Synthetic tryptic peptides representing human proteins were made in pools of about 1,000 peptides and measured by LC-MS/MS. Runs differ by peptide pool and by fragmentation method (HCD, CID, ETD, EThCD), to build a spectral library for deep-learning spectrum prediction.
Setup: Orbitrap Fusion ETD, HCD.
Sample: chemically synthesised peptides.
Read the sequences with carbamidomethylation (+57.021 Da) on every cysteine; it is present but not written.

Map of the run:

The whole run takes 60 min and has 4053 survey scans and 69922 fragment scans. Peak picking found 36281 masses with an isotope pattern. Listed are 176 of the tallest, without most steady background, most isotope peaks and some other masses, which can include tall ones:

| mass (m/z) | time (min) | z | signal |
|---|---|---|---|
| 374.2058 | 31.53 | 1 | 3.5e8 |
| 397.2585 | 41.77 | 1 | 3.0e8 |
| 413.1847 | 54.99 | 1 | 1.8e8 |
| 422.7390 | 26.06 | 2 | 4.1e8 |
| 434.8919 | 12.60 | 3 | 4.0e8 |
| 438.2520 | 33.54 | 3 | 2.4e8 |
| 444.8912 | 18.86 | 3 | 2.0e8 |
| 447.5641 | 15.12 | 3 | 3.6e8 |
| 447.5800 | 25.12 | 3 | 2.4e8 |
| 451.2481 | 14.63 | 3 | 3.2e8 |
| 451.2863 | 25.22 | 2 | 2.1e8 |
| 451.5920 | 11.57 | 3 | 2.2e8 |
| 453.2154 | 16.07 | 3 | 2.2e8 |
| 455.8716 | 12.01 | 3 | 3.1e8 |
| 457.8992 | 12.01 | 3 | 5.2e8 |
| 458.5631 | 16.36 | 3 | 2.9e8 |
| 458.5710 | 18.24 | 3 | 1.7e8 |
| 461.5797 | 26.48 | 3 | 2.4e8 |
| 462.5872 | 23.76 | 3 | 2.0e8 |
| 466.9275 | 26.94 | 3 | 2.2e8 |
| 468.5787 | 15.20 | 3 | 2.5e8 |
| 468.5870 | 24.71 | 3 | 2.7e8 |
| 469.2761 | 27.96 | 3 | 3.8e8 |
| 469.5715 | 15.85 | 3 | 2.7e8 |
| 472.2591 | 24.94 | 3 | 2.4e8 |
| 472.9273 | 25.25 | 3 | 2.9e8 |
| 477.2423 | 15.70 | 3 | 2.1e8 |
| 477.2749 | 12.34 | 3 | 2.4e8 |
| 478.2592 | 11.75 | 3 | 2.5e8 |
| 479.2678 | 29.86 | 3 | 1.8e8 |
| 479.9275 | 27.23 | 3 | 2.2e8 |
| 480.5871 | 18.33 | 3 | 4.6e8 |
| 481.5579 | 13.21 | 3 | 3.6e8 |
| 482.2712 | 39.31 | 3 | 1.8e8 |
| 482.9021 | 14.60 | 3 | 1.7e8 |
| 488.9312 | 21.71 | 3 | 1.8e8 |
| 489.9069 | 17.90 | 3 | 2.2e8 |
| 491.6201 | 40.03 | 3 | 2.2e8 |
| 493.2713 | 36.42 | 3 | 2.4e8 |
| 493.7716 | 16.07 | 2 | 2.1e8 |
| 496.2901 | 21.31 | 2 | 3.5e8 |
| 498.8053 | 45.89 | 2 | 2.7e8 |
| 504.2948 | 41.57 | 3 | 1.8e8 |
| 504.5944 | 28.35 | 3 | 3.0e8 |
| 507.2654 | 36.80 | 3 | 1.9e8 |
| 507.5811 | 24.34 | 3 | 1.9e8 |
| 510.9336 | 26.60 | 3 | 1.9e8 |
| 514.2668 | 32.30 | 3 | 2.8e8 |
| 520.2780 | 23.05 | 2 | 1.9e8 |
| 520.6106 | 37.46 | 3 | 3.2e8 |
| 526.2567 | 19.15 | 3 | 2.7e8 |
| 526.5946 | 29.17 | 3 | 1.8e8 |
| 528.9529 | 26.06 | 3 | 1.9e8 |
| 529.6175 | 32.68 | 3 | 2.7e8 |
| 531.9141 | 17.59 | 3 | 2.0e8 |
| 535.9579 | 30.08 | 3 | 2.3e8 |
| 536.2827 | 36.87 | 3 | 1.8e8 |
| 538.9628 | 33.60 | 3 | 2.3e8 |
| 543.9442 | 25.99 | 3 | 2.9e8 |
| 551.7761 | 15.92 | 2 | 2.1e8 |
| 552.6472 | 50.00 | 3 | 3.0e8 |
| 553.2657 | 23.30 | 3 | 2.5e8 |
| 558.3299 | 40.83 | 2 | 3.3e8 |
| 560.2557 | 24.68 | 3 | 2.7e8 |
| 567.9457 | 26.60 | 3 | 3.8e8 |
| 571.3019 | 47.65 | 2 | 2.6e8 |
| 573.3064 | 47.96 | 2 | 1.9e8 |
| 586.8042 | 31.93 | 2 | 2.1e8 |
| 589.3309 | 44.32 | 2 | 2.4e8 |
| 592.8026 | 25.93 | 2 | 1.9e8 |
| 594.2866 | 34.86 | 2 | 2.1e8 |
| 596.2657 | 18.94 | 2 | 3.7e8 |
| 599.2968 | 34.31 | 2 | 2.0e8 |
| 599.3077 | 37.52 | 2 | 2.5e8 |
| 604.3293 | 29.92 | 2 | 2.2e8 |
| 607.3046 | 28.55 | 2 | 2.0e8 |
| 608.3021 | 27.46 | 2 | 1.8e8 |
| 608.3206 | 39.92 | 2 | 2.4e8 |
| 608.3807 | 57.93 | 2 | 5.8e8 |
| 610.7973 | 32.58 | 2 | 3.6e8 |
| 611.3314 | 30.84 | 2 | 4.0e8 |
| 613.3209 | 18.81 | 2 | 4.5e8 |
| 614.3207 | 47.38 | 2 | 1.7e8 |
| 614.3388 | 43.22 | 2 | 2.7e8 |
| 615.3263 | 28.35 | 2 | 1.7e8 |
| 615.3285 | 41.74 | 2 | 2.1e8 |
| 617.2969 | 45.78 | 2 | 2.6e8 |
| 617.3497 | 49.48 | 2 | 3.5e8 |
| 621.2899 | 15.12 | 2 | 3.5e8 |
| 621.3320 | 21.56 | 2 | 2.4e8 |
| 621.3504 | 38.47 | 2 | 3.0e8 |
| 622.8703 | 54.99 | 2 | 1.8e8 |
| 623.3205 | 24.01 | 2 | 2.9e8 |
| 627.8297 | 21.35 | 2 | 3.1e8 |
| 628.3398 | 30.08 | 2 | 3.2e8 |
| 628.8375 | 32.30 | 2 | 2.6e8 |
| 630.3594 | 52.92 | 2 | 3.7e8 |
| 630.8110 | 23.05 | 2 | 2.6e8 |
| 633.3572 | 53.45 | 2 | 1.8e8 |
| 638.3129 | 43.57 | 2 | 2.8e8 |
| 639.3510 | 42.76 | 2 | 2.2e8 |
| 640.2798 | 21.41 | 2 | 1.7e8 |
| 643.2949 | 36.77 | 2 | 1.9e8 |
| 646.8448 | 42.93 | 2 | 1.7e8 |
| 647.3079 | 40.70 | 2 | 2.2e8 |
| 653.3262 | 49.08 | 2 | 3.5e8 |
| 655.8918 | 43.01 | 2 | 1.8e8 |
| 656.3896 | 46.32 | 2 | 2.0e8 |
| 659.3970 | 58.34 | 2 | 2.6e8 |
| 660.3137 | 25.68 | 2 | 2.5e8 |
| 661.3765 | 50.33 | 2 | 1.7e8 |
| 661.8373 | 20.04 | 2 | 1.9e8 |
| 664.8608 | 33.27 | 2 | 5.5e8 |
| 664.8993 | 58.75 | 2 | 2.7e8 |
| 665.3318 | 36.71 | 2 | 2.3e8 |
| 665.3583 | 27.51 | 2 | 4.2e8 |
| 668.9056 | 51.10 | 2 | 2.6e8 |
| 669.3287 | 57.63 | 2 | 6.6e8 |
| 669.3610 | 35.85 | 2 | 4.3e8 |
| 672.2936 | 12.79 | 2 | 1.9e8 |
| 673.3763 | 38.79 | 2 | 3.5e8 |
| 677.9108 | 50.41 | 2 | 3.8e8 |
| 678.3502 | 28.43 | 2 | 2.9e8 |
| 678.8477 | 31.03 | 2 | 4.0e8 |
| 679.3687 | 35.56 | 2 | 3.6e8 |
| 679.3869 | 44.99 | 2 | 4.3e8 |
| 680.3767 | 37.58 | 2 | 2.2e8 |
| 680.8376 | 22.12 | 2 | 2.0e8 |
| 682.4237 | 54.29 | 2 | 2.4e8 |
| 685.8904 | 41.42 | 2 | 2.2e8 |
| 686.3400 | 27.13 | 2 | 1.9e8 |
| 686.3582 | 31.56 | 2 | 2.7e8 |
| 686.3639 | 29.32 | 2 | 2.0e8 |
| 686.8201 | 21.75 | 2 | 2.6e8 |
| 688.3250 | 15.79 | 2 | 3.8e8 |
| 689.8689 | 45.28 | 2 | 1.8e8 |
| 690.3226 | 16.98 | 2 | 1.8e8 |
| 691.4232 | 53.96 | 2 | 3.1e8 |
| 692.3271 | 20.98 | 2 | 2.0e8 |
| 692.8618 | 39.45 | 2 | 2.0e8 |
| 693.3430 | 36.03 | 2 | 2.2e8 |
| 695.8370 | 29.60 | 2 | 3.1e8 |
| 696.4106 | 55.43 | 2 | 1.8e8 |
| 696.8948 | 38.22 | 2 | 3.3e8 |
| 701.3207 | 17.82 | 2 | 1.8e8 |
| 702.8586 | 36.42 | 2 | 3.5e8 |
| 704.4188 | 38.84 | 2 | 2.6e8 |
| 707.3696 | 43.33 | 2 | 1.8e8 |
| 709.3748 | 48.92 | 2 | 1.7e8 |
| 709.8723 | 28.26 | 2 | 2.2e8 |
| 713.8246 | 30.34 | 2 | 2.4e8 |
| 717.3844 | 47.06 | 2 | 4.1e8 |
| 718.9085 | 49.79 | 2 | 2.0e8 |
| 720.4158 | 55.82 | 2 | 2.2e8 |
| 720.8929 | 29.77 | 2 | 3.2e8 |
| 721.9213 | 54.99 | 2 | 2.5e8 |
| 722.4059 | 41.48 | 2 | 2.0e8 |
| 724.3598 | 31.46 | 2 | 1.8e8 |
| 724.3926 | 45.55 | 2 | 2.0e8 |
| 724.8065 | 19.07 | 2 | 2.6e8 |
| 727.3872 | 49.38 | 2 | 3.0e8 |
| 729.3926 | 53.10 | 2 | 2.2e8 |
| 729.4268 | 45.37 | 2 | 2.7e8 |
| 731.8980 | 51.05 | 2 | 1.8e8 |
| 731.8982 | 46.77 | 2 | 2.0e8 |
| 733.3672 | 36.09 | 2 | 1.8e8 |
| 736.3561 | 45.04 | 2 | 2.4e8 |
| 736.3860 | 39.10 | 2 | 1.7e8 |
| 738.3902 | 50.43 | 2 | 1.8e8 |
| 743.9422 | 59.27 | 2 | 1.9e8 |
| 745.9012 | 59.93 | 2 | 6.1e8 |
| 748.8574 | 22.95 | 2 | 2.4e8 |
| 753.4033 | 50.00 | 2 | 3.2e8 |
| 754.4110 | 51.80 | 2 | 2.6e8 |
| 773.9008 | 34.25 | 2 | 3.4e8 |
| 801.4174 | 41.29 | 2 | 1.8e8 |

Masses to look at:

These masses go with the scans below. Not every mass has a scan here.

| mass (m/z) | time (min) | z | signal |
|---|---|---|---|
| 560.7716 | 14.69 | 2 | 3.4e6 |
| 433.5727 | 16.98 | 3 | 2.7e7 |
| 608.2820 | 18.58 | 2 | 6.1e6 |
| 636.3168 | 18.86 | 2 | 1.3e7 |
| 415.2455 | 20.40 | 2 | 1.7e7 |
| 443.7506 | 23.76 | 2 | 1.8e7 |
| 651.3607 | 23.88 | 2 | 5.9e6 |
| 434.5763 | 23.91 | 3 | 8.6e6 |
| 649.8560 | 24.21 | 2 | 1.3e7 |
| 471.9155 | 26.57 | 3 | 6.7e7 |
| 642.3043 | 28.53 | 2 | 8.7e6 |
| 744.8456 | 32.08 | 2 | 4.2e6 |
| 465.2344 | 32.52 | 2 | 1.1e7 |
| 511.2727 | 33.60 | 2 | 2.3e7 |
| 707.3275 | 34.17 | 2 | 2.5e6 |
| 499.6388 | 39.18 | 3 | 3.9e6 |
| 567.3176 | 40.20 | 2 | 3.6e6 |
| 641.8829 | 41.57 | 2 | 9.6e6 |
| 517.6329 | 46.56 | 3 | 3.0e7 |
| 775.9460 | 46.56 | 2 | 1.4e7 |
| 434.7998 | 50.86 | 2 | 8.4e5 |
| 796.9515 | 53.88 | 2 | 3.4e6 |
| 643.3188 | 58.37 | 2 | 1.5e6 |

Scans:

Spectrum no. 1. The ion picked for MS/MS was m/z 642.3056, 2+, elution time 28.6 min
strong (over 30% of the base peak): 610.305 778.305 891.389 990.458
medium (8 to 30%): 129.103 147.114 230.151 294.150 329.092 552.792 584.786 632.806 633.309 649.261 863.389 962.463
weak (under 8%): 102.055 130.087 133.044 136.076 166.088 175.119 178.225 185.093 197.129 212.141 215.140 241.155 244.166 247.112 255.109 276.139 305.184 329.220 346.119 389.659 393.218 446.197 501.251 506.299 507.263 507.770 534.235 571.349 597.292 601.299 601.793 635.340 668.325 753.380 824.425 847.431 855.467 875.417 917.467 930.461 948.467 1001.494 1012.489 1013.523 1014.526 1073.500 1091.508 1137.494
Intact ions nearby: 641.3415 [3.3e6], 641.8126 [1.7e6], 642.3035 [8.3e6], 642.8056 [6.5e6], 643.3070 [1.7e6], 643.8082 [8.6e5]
Match: DRFDDELVM(+15.99)K
Confidence: confident
Peaks accounted for:
- 147.114: y1
- 294.150: y2
- 393.218: y3
- 506.299: y4
- 635.340: y5
- 584.786: y9 2+
- 534.235: b4
- 649.261: b5
- 778.305: b6
- 389.659: b6 2+
- 891.389: b7
- 446.197: b7 2+
- 990.458: b8
- 1137.494: b9
- 129.103: y1-H2O
- 130.087: y1-NH3
- 230.151: y2-CH4SO
- 276.139: y2-H2O
- 329.220: y3-CH4SO
- 571.349: y5-CH4SO
- 948.467: y8-CH4SO
- 552.792: y9-CH4SO 2+
- 255.109: b2-NH3
- 1073.500: b9-CH4SO
- 863.389: a7
- 962.463: a8
- 610.305: prec-CH4SO 2+
- 247.112: internal VM(+15.99)
- 102.055: E immonium

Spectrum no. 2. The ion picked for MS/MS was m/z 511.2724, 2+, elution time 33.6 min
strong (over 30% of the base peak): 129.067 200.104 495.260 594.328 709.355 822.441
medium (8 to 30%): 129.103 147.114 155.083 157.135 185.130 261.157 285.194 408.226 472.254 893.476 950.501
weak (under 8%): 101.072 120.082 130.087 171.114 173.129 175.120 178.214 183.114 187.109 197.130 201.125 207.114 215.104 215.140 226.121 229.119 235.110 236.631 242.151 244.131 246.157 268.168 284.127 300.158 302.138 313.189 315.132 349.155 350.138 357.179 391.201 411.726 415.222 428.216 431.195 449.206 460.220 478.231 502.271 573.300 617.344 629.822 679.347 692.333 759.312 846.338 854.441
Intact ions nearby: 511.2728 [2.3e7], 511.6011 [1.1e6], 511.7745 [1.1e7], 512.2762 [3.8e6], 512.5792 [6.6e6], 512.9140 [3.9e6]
Match: AGALDVSFNK
Confidence: confident
Peaks accounted for:
- 147.114: y1
- 261.157: y2
- 408.226: y3
- 495.260: y4
- 594.328: y5
- 709.355: y6
- 822.441: y7
- 411.726: y7 2+
- 893.476: y8
- 950.501: y9
- 129.067: b2
- 200.104: b3
- 313.189: b4
- 428.216: b5
- 129.103: y1-H2O
- 130.087: y1-NH3
- 244.131: y2-NH3
- 391.201: y3-NH3
- 478.231: y4-NH3
- 692.333: y6-NH3
- 101.072: a2
- 285.194: a4
- 502.271: prec-H2O 2+
- 157.135: internal AL-CO
- 185.130: internal AL
- 187.109: internal VS
- 201.125: internal LD-CO
- 207.114: internal SF-CO
- 215.104: internal DV
- 229.119: internal LD
- 235.110: internal SF
- 242.151: internal GAL
- 284.127: internal DVS-H2O
- 300.158: internal ALD
- 302.138: internal DVS
- 349.155: internal SFN
- 357.179: internal GALD
- 415.222: internal LDVS
- 449.206: internal DVSF
- 120.082: F immonium

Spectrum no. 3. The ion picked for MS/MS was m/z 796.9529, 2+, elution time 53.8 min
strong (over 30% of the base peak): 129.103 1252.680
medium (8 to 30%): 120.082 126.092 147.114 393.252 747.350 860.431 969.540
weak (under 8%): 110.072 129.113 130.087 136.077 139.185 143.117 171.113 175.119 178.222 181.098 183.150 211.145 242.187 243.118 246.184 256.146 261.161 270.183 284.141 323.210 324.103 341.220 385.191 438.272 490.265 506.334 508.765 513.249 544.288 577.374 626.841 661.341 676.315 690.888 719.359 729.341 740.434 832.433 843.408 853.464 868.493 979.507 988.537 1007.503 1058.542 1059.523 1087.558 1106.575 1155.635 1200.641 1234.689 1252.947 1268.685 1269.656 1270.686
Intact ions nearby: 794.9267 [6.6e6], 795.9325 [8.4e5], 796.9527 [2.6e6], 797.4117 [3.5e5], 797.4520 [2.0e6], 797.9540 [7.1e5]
Match: (+42.01)-GLKPWTQYAIFVK
Confidence: likely
Peaks accounted for:
- 147.114: y1
- 246.184: y2
- 393.252: y3
- 506.334: y4
- 577.374: y5
- 740.434: y6
- 868.493: y7
- 969.540: y8
- 1155.635: y9
- 1252.680: y10
- 626.841: y10 2+
- 690.888: y11 2+
- 341.220: b3
- 438.272: b4
- 853.464: b7
- 508.765: b8 2+
- 1087.558: b9
- 544.288: b9 2+
- 1200.641: b10
- 129.103: y1-H2O
- 130.087: y1-NH3
- 323.210: b3-H2O
- 242.187: internal LK
- 256.146: internal PW-CO
- 261.161: internal IF
- 284.141: internal PW
- 385.191: internal PWT
- 513.249: internal PWTQ
- 676.315: internal PWTQY
- 747.350: internal PWTQYA
- 120.082: F immonium
- 136.077: Y immonium

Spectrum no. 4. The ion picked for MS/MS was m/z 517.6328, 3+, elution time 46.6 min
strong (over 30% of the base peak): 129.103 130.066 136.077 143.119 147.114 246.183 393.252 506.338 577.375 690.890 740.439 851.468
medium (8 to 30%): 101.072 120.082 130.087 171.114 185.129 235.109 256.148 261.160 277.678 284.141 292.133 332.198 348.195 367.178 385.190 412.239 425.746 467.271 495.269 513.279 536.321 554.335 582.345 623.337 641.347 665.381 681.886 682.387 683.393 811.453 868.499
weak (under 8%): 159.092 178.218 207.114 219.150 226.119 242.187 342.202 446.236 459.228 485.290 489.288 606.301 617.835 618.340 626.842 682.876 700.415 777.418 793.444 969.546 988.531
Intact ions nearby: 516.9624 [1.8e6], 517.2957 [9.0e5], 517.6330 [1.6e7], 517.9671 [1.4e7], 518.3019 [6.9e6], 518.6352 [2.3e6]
Match: GLKPWTQYAIFVK
Confidence: confident
Peaks accounted for:
- 147.114: y1
- 246.183: y2
- 393.252: y3
- 506.338: y4
- 577.375: y5
- 740.439: y6
- 868.499: y7
- 969.546: y8
- 626.842: y10 2+
- 690.890: y11 2+
- 171.114: b2
- 582.345: b5
- 683.393: b6
- 342.202: b6 2+
- 811.453: b7
- 129.103: y1-H2O
- 130.087: y1-NH3
- 851.468: y7-NH3
- 617.835: y10-H2O 2+
- 681.886: y11-H2O 2+
- 665.381: b6-H2O
- 793.444: b7-H2O
- 143.119: a2
- 185.129: internal AI
- 207.114: internal YA-CO
- 235.109: internal YA
- 242.187: internal LK
- 256.148: internal PW-CO
- 261.160: internal IF
- 284.141: internal PW
- 292.133: internal QY
- 332.198: internal AIF
- 348.195: internal YAI
- 367.178: internal PWT-H2O
- 385.190: internal PWT
- 412.239: internal KPW
- 495.269: internal YAIF
- 513.279: internal KPWT
- 101.072: Q immonium
- 120.082: F immonium
- 136.077: Y immonium
- 159.092: W immonium
- 618.340: y10-H2O 2+ iso1

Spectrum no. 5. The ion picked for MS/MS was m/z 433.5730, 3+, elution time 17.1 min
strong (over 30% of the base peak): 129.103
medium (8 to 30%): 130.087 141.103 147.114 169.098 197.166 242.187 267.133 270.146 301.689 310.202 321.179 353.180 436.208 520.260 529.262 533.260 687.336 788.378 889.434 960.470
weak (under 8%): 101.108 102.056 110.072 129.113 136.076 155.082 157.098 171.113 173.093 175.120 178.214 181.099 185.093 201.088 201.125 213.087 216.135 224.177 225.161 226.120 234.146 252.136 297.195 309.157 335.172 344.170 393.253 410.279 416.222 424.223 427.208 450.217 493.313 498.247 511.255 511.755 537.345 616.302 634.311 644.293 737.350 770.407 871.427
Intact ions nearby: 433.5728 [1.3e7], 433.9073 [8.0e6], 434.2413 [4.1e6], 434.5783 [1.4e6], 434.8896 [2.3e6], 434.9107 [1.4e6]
Match: unknown

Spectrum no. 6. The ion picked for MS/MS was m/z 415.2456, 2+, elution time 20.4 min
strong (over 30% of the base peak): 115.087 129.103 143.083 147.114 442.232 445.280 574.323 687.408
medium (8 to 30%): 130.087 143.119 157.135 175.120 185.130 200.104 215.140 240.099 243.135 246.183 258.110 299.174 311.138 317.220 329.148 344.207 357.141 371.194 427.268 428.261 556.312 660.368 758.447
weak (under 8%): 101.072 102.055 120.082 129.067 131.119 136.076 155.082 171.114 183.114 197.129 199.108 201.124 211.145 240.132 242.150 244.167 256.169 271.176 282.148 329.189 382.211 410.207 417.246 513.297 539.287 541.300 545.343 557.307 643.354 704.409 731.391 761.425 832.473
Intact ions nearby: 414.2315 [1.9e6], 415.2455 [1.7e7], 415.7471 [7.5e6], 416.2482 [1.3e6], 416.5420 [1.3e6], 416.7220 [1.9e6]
Match: AALEQAVK
Confidence: confident
Peaks accounted for:
- 147.114: y1
- 246.183: y2
- 317.220: y3
- 445.280: y4
- 574.323: y5
- 687.408: y6
- 344.207: y6 2+
- 758.447: y7
- 143.083: b2
- 256.169: b3
- 129.103: y1-H2O
- 130.087: y1-NH3
- 427.268: y4-H2O
- 556.312: y5-H2O
- 115.087: a2
- 143.119: internal AV-CO
- 157.135: internal AL-CO
- 171.114: internal AV
- 185.130: internal AL
- 200.104: internal QA
- 215.140: internal LE-CO
- 240.099: internal EQ-H2O
- 243.135: internal LE
- 258.110: internal EQ
- 299.174: internal QAV
- 311.138: internal EQA-H2O
- 329.148: internal EQA
- 371.194: internal LEQ
- 442.232: internal ALEQ
- 101.072: Q immonium
- 102.055: E immonium
- 557.307: y5-H2O iso1

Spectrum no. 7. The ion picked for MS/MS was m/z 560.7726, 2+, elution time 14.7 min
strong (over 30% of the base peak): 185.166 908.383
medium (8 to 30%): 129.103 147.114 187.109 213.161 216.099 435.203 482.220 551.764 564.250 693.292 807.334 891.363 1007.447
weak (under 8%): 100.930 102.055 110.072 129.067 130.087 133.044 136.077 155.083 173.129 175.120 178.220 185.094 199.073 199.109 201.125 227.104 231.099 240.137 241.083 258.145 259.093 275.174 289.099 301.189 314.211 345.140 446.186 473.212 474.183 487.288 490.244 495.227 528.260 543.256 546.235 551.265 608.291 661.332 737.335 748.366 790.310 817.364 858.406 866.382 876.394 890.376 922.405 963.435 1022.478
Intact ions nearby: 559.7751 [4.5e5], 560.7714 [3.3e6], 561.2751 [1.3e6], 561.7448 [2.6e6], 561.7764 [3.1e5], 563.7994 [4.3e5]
Match: LVTNEECQK
Confidence: confident
Peaks accounted for:
- 147.114: y1
- 275.174: y2
- 435.203: y3
- 564.250: y4
- 693.292: y5
- 807.334: y6
- 908.383: y7
- 1007.447: y8
- 213.161: b2
- 314.211: b3
- 129.103: y1-H2O
- 130.087: y1-NH3
- 258.145: y2-NH3
- 546.235: y4-H2O
- 790.310: y6-NH3
- 890.376: y7-H2O
- 891.363: y7-NH3
- 446.186: y7-NH3 2+
- 495.227: y8-H2O 2+
- 185.166: a2
- 551.764: prec-H2O 2+
- 173.129: internal VT-CO
- 201.125: internal VT
- 216.099: internal TN
- 231.099: internal EE-CO
- 241.083: internal EE-H2O
- 259.093: internal EE
- 289.099: internal CQ
- 345.140: internal TNE
- 474.183: internal TNEE
- 102.055: E immonium
- 133.044: C(cam) immonium

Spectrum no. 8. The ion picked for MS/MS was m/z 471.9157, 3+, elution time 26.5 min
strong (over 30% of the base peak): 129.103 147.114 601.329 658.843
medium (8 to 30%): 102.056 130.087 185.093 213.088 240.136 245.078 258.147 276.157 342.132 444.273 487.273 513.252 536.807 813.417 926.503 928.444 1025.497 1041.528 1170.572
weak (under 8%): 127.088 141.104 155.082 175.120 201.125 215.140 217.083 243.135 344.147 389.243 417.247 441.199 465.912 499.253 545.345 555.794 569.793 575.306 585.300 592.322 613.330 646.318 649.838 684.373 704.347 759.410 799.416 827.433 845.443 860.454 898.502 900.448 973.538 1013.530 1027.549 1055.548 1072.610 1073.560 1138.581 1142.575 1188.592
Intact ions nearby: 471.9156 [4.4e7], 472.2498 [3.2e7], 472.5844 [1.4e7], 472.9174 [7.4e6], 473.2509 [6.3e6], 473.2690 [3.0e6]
Match: PDEVLREGELEK
Confidence: confident
Peaks accounted for:
- 147.114: y1
- 276.157: y2
- 389.243: y3
- 575.306: y5
- 704.347: y6
- 860.454: y7
- 973.538: y8
- 487.273: y8 2+
- 1072.610: y9
- 536.807: y9 2+
- 601.329: y10 2+
- 658.843: y11 2+
- 213.088: b2
- 342.132: b3
- 441.199: b4
- 1025.497: b9
- 513.252: b9 2+
- 1138.581: b10
- 569.793: b10 2+
- 129.103: y1-H2O
- 130.087: y1-NH3
- 258.147: y2-H2O
- 592.322: y10-H2O 2+
- 649.838: y11-H2O 2+
- 185.093: a2
- 465.912: prec-H2O 3+
- 215.140: internal EL-CO
- 217.083: internal DE-CO
- 243.135: internal EL
- 245.078: internal DE
- 344.147: internal DEV
- 102.056: E immonium

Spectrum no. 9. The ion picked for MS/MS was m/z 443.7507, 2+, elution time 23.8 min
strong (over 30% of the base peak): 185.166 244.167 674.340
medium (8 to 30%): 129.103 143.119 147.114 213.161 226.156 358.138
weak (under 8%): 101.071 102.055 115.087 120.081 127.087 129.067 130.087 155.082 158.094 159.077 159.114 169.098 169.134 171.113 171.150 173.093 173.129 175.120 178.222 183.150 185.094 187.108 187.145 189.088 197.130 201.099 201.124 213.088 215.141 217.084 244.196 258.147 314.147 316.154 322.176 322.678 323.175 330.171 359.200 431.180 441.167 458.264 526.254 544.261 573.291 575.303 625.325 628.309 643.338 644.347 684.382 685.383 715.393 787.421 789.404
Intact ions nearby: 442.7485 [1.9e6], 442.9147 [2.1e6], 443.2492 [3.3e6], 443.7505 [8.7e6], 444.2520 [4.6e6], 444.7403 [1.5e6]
Match: VLTDVDPK
Confidence: confident
Peaks accounted for:
- 147.114: y1
- 244.167: y2
- 458.264: y4
- 573.291: y5
- 674.340: y6
- 787.421: y7
- 213.161: b2
- 643.338: b6
- 129.103: y1-H2O
- 130.087: y1-NH3
- 226.156: y2-H2O
- 625.325: b6-H2O
- 185.166: a2
- 185.094: internal DP-CO
- 187.145: internal LT-CO
- 189.088: internal TD-CO
- 197.130: internal LT-H2O
- 213.088: internal DP
- 215.141: internal LT
- 217.084: internal TD
- 316.154: internal TDV
- 330.171: internal LTD
- 431.180: internal TDVD

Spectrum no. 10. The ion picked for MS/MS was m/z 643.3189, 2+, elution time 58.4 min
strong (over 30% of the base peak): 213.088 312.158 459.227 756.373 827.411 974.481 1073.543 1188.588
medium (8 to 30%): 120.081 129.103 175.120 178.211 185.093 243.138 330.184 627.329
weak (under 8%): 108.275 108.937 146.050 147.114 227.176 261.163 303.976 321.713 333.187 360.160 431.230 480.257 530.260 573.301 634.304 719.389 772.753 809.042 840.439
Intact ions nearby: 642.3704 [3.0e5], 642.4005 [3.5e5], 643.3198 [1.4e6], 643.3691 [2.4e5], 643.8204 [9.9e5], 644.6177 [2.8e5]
Match: PDVFAEFFSAR
Confidence: confident
Peaks accounted for:
- 175.120: y1
- 333.187: y3
- 480.257: y4
- 627.329: y5
- 756.373: y6
- 827.411: y7
- 974.481: y8
- 1073.543: y9
- 1188.588: y10
- 213.088: b2
- 312.158: b3
- 459.227: b4
- 530.260: b5
- 185.093: a2
- 431.230: a4
- 120.081: F immonium

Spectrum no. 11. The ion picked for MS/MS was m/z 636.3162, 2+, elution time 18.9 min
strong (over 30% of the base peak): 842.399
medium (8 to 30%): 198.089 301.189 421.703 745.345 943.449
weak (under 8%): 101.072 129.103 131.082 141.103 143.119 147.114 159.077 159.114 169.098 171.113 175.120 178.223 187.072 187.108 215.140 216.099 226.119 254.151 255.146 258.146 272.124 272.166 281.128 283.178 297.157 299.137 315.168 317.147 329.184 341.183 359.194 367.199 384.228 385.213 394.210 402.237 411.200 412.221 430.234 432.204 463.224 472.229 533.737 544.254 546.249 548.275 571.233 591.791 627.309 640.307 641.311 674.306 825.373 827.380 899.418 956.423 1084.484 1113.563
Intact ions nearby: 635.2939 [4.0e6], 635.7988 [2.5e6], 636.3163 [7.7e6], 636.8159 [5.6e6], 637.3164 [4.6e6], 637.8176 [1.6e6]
Match: ASGLTPAQNCPR
Confidence: confident
Peaks accounted for:
- 175.120: y1
- 432.204: y3
- 546.249: y4
- 674.306: y5
- 745.345: y6
- 842.399: y7
- 421.703: y7 2+
- 943.449: y8
- 472.229: y8 2+
- 1113.563: y10
- 159.077: b2
- 216.099: b3
- 329.184: b4
- 430.234: b5
- 255.146: y2-NH3
- 825.373: y7-NH3
- 463.224: y8-H2O 2+
- 548.275: y10-H2O 2+
- 591.791: y11-H2O 2+
- 198.089: b3-H2O
- 412.221: b5-H2O
- 131.082: a2
- 301.189: a4
- 402.237: a5
- 627.309: prec-H2O 2+
- 141.103: internal PA-CO
- 143.119: internal GL-CO
- 169.098: internal PA
- 171.113: internal GL
- 215.140: internal LT
- 254.151: internal GLT-H2O
- 258.146: internal SGL
- 272.166: internal GLT
- 297.157: internal PAQ
- 359.194: internal SGLT
- 411.200: internal PAQN
- 571.233: internal PAQNC
- 101.072: Q immonium

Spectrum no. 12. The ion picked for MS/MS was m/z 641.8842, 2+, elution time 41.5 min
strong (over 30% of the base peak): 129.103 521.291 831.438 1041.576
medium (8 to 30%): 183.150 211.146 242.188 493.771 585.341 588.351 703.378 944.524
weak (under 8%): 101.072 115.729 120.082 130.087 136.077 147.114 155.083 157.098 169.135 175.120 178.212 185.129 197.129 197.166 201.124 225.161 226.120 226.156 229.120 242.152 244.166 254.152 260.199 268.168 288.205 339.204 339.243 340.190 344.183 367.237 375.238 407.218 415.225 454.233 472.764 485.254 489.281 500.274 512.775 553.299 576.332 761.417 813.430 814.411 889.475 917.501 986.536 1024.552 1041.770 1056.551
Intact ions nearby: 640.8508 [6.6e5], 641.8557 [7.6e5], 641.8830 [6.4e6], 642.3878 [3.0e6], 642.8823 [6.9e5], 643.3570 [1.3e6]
Match: LKPIQDVNSLR
Confidence: confident
Peaks accounted for:
- 175.120: y1
- 288.205: y2
- 375.238: y3
- 489.281: y4
- 588.351: y5
- 703.378: y6
- 831.438: y7
- 944.524: y8
- 472.764: y8 2+
- 1041.576: y9
- 521.291: y9 2+
- 585.341: y10 2+
- 242.188: b2
- 339.243: b3
- 813.430: y7-H2O
- 814.411: y7-NH3
- 407.218: y7-H2O 2+
- 1024.552: y9-NH3
- 512.775: y9-NH3 2+
- 576.332: y10-H2O 2+
- 225.161: b2-NH3
- 339.204: b6-H2O 2+
- 183.150: internal PI-CO
- 201.124: internal SL
- 211.146: internal PI
- 226.156: internal KP
- 242.152: internal IQ
- 454.233: internal PIQD
- 553.299: internal PIQDV
- 101.072: Q immonium

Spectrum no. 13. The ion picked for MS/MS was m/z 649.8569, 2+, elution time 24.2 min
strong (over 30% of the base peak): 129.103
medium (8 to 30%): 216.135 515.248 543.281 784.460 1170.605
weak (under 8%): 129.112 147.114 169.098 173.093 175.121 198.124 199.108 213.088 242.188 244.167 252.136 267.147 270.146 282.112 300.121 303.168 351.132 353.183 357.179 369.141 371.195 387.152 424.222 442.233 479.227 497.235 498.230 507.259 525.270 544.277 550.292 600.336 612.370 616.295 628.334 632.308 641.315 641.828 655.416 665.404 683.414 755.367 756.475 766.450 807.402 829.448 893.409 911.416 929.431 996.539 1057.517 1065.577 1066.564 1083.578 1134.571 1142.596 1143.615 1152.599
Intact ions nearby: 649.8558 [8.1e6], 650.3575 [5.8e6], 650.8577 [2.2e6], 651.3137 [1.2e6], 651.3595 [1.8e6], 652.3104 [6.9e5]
Match: KLPATTATPDSS(-18.01)K
Confidence: probable
Peaks accounted for:
- 147.114: y1
- 216.135: y2
- 303.168: y3
- 515.248: y5
- 616.295: y6
- 1057.517: y11
- 1170.605: y12
- 242.188: b2
- 612.370: b6
- 683.414: b7
- 784.460: b8
- 996.539: b10
- 1083.578: b11
- 1152.599: b12
- 129.103: y1-H2O
- 198.124: y2-H2O
- 199.108: y2-NH3
- 497.235: y5-H2O
- 665.404: b7-H2O
- 766.450: b8-H2O
- 1134.571: b12-H2O
- 655.416: a7
- 756.475: a8
- 252.136: internal PAT-H2O
- 270.146: internal PAT
- 282.112: internal PDS-H2O
- 300.121: internal PDS
- 369.141: internal PDSS(-18.01)
- 371.195: internal PATT
- 442.233: internal PATTA
- 543.281: internal PATTAT
- 498.230: y5-H2O iso1
- 544.277: internal PATTAT iso1

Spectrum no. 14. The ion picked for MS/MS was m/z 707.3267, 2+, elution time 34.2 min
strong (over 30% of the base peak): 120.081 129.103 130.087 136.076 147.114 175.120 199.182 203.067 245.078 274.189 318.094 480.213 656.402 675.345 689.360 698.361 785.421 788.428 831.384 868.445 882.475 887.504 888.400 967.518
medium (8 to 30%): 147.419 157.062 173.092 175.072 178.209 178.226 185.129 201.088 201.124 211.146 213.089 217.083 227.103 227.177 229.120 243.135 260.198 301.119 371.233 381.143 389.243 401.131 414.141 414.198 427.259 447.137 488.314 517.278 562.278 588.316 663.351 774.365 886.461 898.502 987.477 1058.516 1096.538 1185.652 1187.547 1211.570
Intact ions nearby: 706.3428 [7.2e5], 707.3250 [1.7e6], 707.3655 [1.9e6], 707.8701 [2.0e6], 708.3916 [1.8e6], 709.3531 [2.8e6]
Match: SDDEVDD(-18.01)PAVELK
Confidence: possible
Could also be: SDDEVD(-18.01)DPAVELK (possible)
The fragments leave the site open.
Peaks accounted for, assuming the first:
- 147.114: y1
- 260.198: y2
- 389.243: y3
- 488.314: y4
- 656.402: y6
- 868.445: y8
- 967.518: y9
- 1211.570: y11
- 203.067: b2
- 318.094: b3
- 447.137: b4
- 129.103: y1-H2O
- 130.087: y1-NH3
- 371.233: y3-H2O
- 175.072: a2
- 381.143: internal DD(-18.01)PA

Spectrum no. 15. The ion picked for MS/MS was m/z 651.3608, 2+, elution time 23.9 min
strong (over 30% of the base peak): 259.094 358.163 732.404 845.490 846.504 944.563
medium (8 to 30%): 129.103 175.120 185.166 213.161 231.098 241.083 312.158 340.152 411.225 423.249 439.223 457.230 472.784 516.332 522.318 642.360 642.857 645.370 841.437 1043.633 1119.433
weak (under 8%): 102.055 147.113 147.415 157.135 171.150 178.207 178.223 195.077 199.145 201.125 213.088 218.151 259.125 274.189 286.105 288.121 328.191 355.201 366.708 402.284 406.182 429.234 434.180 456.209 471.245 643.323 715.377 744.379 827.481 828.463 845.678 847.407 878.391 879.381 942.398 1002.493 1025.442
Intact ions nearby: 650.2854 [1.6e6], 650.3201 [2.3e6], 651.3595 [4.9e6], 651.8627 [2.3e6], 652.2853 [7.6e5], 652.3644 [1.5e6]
Match: EEVVLSENKVR
Confidence: confident
Peaks accounted for:
- 175.120: y1
- 274.189: y2
- 402.284: y3
- 516.332: y4
- 645.370: y5
- 732.404: y6
- 366.708: y6 2+
- 845.490: y7
- 423.249: y7 2+
- 944.563: y8
- 472.784: y8 2+
- 1043.633: y9
- 522.318: y9 2+
- 259.094: b2
- 358.163: b3
- 457.230: b4
- 715.377: y6-NH3
- 827.481: y7-H2O
- 828.463: y7-NH3
- 241.083: b2-H2O
- 340.152: b3-H2O
- 439.223: b4-H2O
- 102.055: a1
- 231.098: a2
- 429.234: a4
- 642.360: prec-H2O 2+
- 171.150: internal VV-CO
- 185.166: internal VL-CO
- 199.145: internal VV
- 201.125: internal LS
- 213.161: internal VL
- 328.191: internal EVV
- 642.857: prec-H2O 2+ iso1
- 846.504: y7 iso1

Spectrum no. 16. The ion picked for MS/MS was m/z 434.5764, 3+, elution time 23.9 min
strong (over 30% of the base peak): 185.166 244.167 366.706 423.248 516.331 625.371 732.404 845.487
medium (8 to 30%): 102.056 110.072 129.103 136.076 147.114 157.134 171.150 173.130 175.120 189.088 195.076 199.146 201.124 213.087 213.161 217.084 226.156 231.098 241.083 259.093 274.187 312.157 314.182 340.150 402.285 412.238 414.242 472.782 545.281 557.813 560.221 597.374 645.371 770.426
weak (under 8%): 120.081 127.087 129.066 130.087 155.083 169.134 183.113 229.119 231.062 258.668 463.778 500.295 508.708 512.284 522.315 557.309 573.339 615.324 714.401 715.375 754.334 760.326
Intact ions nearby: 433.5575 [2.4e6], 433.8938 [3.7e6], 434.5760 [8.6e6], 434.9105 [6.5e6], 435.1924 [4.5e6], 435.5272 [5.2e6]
The same neutral mass as scan 15, in a different charge state and at about the same time. Recurring here: that scan's y4, y5, y6, y6 2+, y7, y7 2+, y8 2+ and y9 2+.
Match: EEVVLSENKVR
Confidence: confident
Peaks accounted for:
- 175.120: y1
- 274.187: y2
- 402.285: y3
- 516.331: y4
- 258.668: y4 2+
- 645.371: y5
- 732.404: y6
- 366.706: y6 2+
- 845.487: y7
- 423.248: y7 2+
- 472.782: y8 2+
- 522.315: y9 2+
- 259.093: b2
- 314.182: y5-H2O 2+
- 715.375: y6-NH3
- 414.242: y7-H2O 2+
- 463.778: y8-H2O 2+
- 241.083: b2-H2O
- 340.150: b3-H2O
- 102.056: a1
- 231.098: a2
- 171.150: internal VV-CO
- 173.130: internal LS-CO
- 183.113: internal LS-H2O
- 185.166: internal VL-CO
- 189.088: internal SE-CO
- 199.146: internal VV
- 201.124: internal LS
- 213.161: internal VL
- 217.084: internal SE
- 229.119: internal EV

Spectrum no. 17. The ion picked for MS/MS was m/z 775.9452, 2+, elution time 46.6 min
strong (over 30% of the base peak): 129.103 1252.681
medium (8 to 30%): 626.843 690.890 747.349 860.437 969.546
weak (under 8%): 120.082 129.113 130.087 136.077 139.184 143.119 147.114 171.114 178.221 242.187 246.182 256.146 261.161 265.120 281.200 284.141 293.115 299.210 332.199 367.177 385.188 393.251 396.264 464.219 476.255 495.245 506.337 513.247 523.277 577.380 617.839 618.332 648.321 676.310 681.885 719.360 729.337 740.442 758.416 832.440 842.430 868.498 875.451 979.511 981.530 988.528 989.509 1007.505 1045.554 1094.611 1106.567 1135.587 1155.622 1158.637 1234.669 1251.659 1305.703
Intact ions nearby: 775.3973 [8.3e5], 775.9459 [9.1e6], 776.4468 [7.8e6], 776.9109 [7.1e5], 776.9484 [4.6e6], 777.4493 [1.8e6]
The same neutral mass as scan 4, at another charge and at about the same time. The peaks in common include scan 4's y3, y4, y5, y6, y7, y8, y10 2+ and y11 2+.
Match: GLKPWTQYAIFVK
Confidence: confident
Peaks accounted for:
- 147.114: y1
- 246.182: y2
- 393.251: y3
- 506.337: y4
- 577.380: y5
- 740.442: y6
- 868.498: y7
- 969.546: y8
- 1155.622: y9
- 1252.681: y10
- 626.843: y10 2+
- 690.890: y11 2+
- 171.114: b2
- 299.210: b3
- 396.264: b4
- 1045.554: b9
- 523.277: b9 2+
- 1158.637: b10
- 1305.703: b11
- 129.103: y1-H2O
- 130.087: y1-NH3
- 1234.669: y10-H2O
- 617.839: y10-H2O 2+
- 618.332: y10-NH3 2+
- 681.885: y11-H2O 2+
- 281.200: b3-H2O
- 143.119: a2
- 242.187: internal LK
- 256.146: internal PW-CO
- 261.161: internal IF
- 284.141: internal PW
- 332.199: internal AIF
- 367.177: internal PWT-H2O
- 385.188: internal PWT
- 464.219: internal TQYA
- 476.255: internal QYAI
- 513.247: internal PWTQ
- 676.310: internal PWTQY
- 747.349: internal PWTQYA
- 120.082: F immonium
- 136.077: Y immonium

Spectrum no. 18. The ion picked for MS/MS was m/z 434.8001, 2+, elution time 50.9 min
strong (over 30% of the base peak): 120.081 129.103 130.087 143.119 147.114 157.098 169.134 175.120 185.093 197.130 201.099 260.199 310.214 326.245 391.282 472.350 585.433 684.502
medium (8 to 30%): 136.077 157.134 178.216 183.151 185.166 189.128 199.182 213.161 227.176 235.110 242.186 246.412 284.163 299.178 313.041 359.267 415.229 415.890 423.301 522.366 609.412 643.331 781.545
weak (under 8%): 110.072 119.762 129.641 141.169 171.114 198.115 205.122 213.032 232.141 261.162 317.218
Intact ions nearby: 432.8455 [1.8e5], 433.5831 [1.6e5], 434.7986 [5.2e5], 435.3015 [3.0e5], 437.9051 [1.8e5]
Match: SPVLLVIK
Confidence: confident
Peaks accounted for:
- 147.114: y1
- 260.199: y2
- 359.267: y3
- 472.350: y4
- 585.433: y5
- 684.502: y6
- 781.545: y7
- 391.282: y7 2+
- 185.093: b2
- 284.163: b3
- 609.412: b6
- 129.103: y1-H2O
- 130.087: y1-NH3
- 242.186: y2-H2O
- 157.098: a2
- 169.134: internal PV-CO
- 185.166: internal VL-CO
- 197.130: internal PV
- 199.182: internal LL-CO
- 213.161: internal VL
- 227.176: internal LL
- 310.214: internal PVL
- 326.245: internal VLL
- 423.301: internal PVLL
- 522.366: internal PVLLV

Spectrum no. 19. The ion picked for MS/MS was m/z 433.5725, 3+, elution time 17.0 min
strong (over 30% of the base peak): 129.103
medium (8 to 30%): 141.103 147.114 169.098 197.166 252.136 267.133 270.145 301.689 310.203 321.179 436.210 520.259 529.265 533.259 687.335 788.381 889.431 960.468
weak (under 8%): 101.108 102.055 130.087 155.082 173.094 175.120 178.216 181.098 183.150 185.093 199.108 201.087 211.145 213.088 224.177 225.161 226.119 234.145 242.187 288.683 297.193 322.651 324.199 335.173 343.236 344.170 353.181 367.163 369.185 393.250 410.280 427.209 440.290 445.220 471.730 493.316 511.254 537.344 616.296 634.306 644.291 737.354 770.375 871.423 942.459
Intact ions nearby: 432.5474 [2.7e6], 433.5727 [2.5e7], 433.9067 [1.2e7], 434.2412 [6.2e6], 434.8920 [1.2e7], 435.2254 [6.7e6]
Match: unassigned

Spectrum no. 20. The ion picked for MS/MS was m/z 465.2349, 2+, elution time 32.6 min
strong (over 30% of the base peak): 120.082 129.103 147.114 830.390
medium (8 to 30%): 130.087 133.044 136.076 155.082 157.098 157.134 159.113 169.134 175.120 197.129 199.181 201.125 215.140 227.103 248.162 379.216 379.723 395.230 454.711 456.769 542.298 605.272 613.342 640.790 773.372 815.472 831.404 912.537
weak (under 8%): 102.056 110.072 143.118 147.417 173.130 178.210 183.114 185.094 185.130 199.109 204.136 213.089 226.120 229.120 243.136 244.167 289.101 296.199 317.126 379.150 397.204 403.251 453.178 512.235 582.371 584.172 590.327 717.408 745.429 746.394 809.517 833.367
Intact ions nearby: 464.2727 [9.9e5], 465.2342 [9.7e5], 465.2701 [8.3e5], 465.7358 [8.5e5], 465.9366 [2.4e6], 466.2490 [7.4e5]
Match: VGCAFFTK
Confidence: confident
Peaks accounted for:
- 147.114: y1
- 248.162: y2
- 395.230: y3
- 542.298: y4
- 613.342: y5
- 773.372: y6
- 830.390: y7
- 157.098: b2
- 317.126: b3
- 130.087: y1-NH3
- 129.103: a2
- 289.101: internal GCA
- 379.150: internal CAF
- 120.082: F immonium
- 133.044: C(cam) immonium
- 831.404: y7 iso1

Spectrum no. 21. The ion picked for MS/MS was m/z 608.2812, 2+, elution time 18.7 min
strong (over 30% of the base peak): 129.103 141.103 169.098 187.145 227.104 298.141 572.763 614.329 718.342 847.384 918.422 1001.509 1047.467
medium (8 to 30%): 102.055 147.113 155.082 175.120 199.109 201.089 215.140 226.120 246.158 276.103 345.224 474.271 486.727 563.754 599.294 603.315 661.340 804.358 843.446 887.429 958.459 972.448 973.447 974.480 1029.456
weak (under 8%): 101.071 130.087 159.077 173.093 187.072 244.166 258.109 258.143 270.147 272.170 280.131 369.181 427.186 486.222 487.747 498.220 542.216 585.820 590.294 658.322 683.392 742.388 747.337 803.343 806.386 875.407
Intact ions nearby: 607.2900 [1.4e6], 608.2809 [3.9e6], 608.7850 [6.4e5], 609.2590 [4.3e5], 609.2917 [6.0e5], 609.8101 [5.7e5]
Match: APEAEDEEVAR
Confidence: confident
Peaks accounted for:
- 175.120: y1
- 246.158: y2
- 345.224: y3
- 474.271: y4
- 603.315: y5
- 718.342: y6
- 847.384: y7
- 918.422: y8
- 1047.467: y9
- 572.763: y10 2+
- 169.098: b2
- 298.141: b3
- 369.181: b4
- 498.220: b5
- 1029.456: y9-H2O
- 563.754: y10-H2O 2+
- 280.131: b3-H2O
- 141.103: a2
- 270.147: a3
- 173.093: internal EA-CO
- 199.109: internal PE-CO
- 201.089: internal EA
- 227.104: internal PE
- 427.186: internal PEAE
- 542.216: internal PEAED
- 102.055: E immonium

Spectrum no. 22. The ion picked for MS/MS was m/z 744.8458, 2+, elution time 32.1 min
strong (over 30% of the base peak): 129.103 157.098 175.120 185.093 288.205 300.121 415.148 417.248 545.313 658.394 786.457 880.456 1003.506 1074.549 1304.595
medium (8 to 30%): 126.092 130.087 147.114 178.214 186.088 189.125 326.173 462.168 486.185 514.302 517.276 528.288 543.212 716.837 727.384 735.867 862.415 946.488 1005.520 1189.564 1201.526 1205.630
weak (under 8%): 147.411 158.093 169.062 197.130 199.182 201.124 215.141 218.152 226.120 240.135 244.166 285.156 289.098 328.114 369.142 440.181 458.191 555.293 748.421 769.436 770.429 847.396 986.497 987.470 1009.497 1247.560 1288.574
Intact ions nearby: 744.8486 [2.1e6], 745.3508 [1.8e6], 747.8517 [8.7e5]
Match: (+26.02)-SADDAGCQLQELR
Confidence: probable
Peaks accounted for:
- 175.120: y1
- 288.205: y2
- 417.248: y3
- 545.313: y4
- 658.394: y5
- 786.457: y6
- 946.488: y7
- 1003.506: y8
- 1074.549: y9
- 1189.564: y10
- 1304.595: y11
- 185.093: b2
- 300.121: b3
- 415.148: b4
- 486.185: b5
- 543.212: b6
- 158.093: y1-NH3
- 528.288: y4-NH3
- 769.436: y6-NH3
- 986.497: y8-NH3
- 157.098: a2
- 458.191: a5
- 289.098: internal CQ
- 770.429: y6-NH3 iso1

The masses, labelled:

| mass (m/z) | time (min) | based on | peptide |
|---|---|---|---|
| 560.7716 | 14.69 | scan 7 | LVTNEECQK |
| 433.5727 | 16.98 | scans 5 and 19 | not assigned |
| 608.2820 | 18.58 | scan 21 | APEAEDEEVAR |
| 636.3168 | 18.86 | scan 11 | ASGLTPAQNCPR |
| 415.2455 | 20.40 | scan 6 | AALEQAVK |
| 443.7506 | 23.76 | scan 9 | VLTDVDPK |
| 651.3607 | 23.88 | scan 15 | EEVVLSENKVR |
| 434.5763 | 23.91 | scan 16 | EEVVLSENKVR |
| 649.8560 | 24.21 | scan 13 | KLPATTATPDSS(-18.01)K |
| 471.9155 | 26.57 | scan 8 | PDEVLREGELEK |
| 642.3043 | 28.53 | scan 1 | DRFDDELVM(+15.99)K |
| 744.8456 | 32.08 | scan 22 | (+26.02)-SADDAGCQLQELR |
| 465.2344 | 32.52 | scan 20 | VGCAFFTK |
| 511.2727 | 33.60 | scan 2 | AGALDVSFNK |
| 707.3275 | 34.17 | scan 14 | SDDEVDD(-18.01)PAVELK (site uncertain) |
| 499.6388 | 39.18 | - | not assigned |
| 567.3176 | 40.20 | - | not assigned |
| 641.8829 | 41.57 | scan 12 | LKPIQDVNSLR |
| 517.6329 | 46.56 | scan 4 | GLKPWTQYAIFVK |
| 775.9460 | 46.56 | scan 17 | GLKPWTQYAIFVK |
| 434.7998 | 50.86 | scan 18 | SPVLLVIK |
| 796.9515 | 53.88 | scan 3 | (+42.01)-GLKPWTQYAIFVK (uncertain) |
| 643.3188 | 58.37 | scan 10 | PDVFAEFFSAR |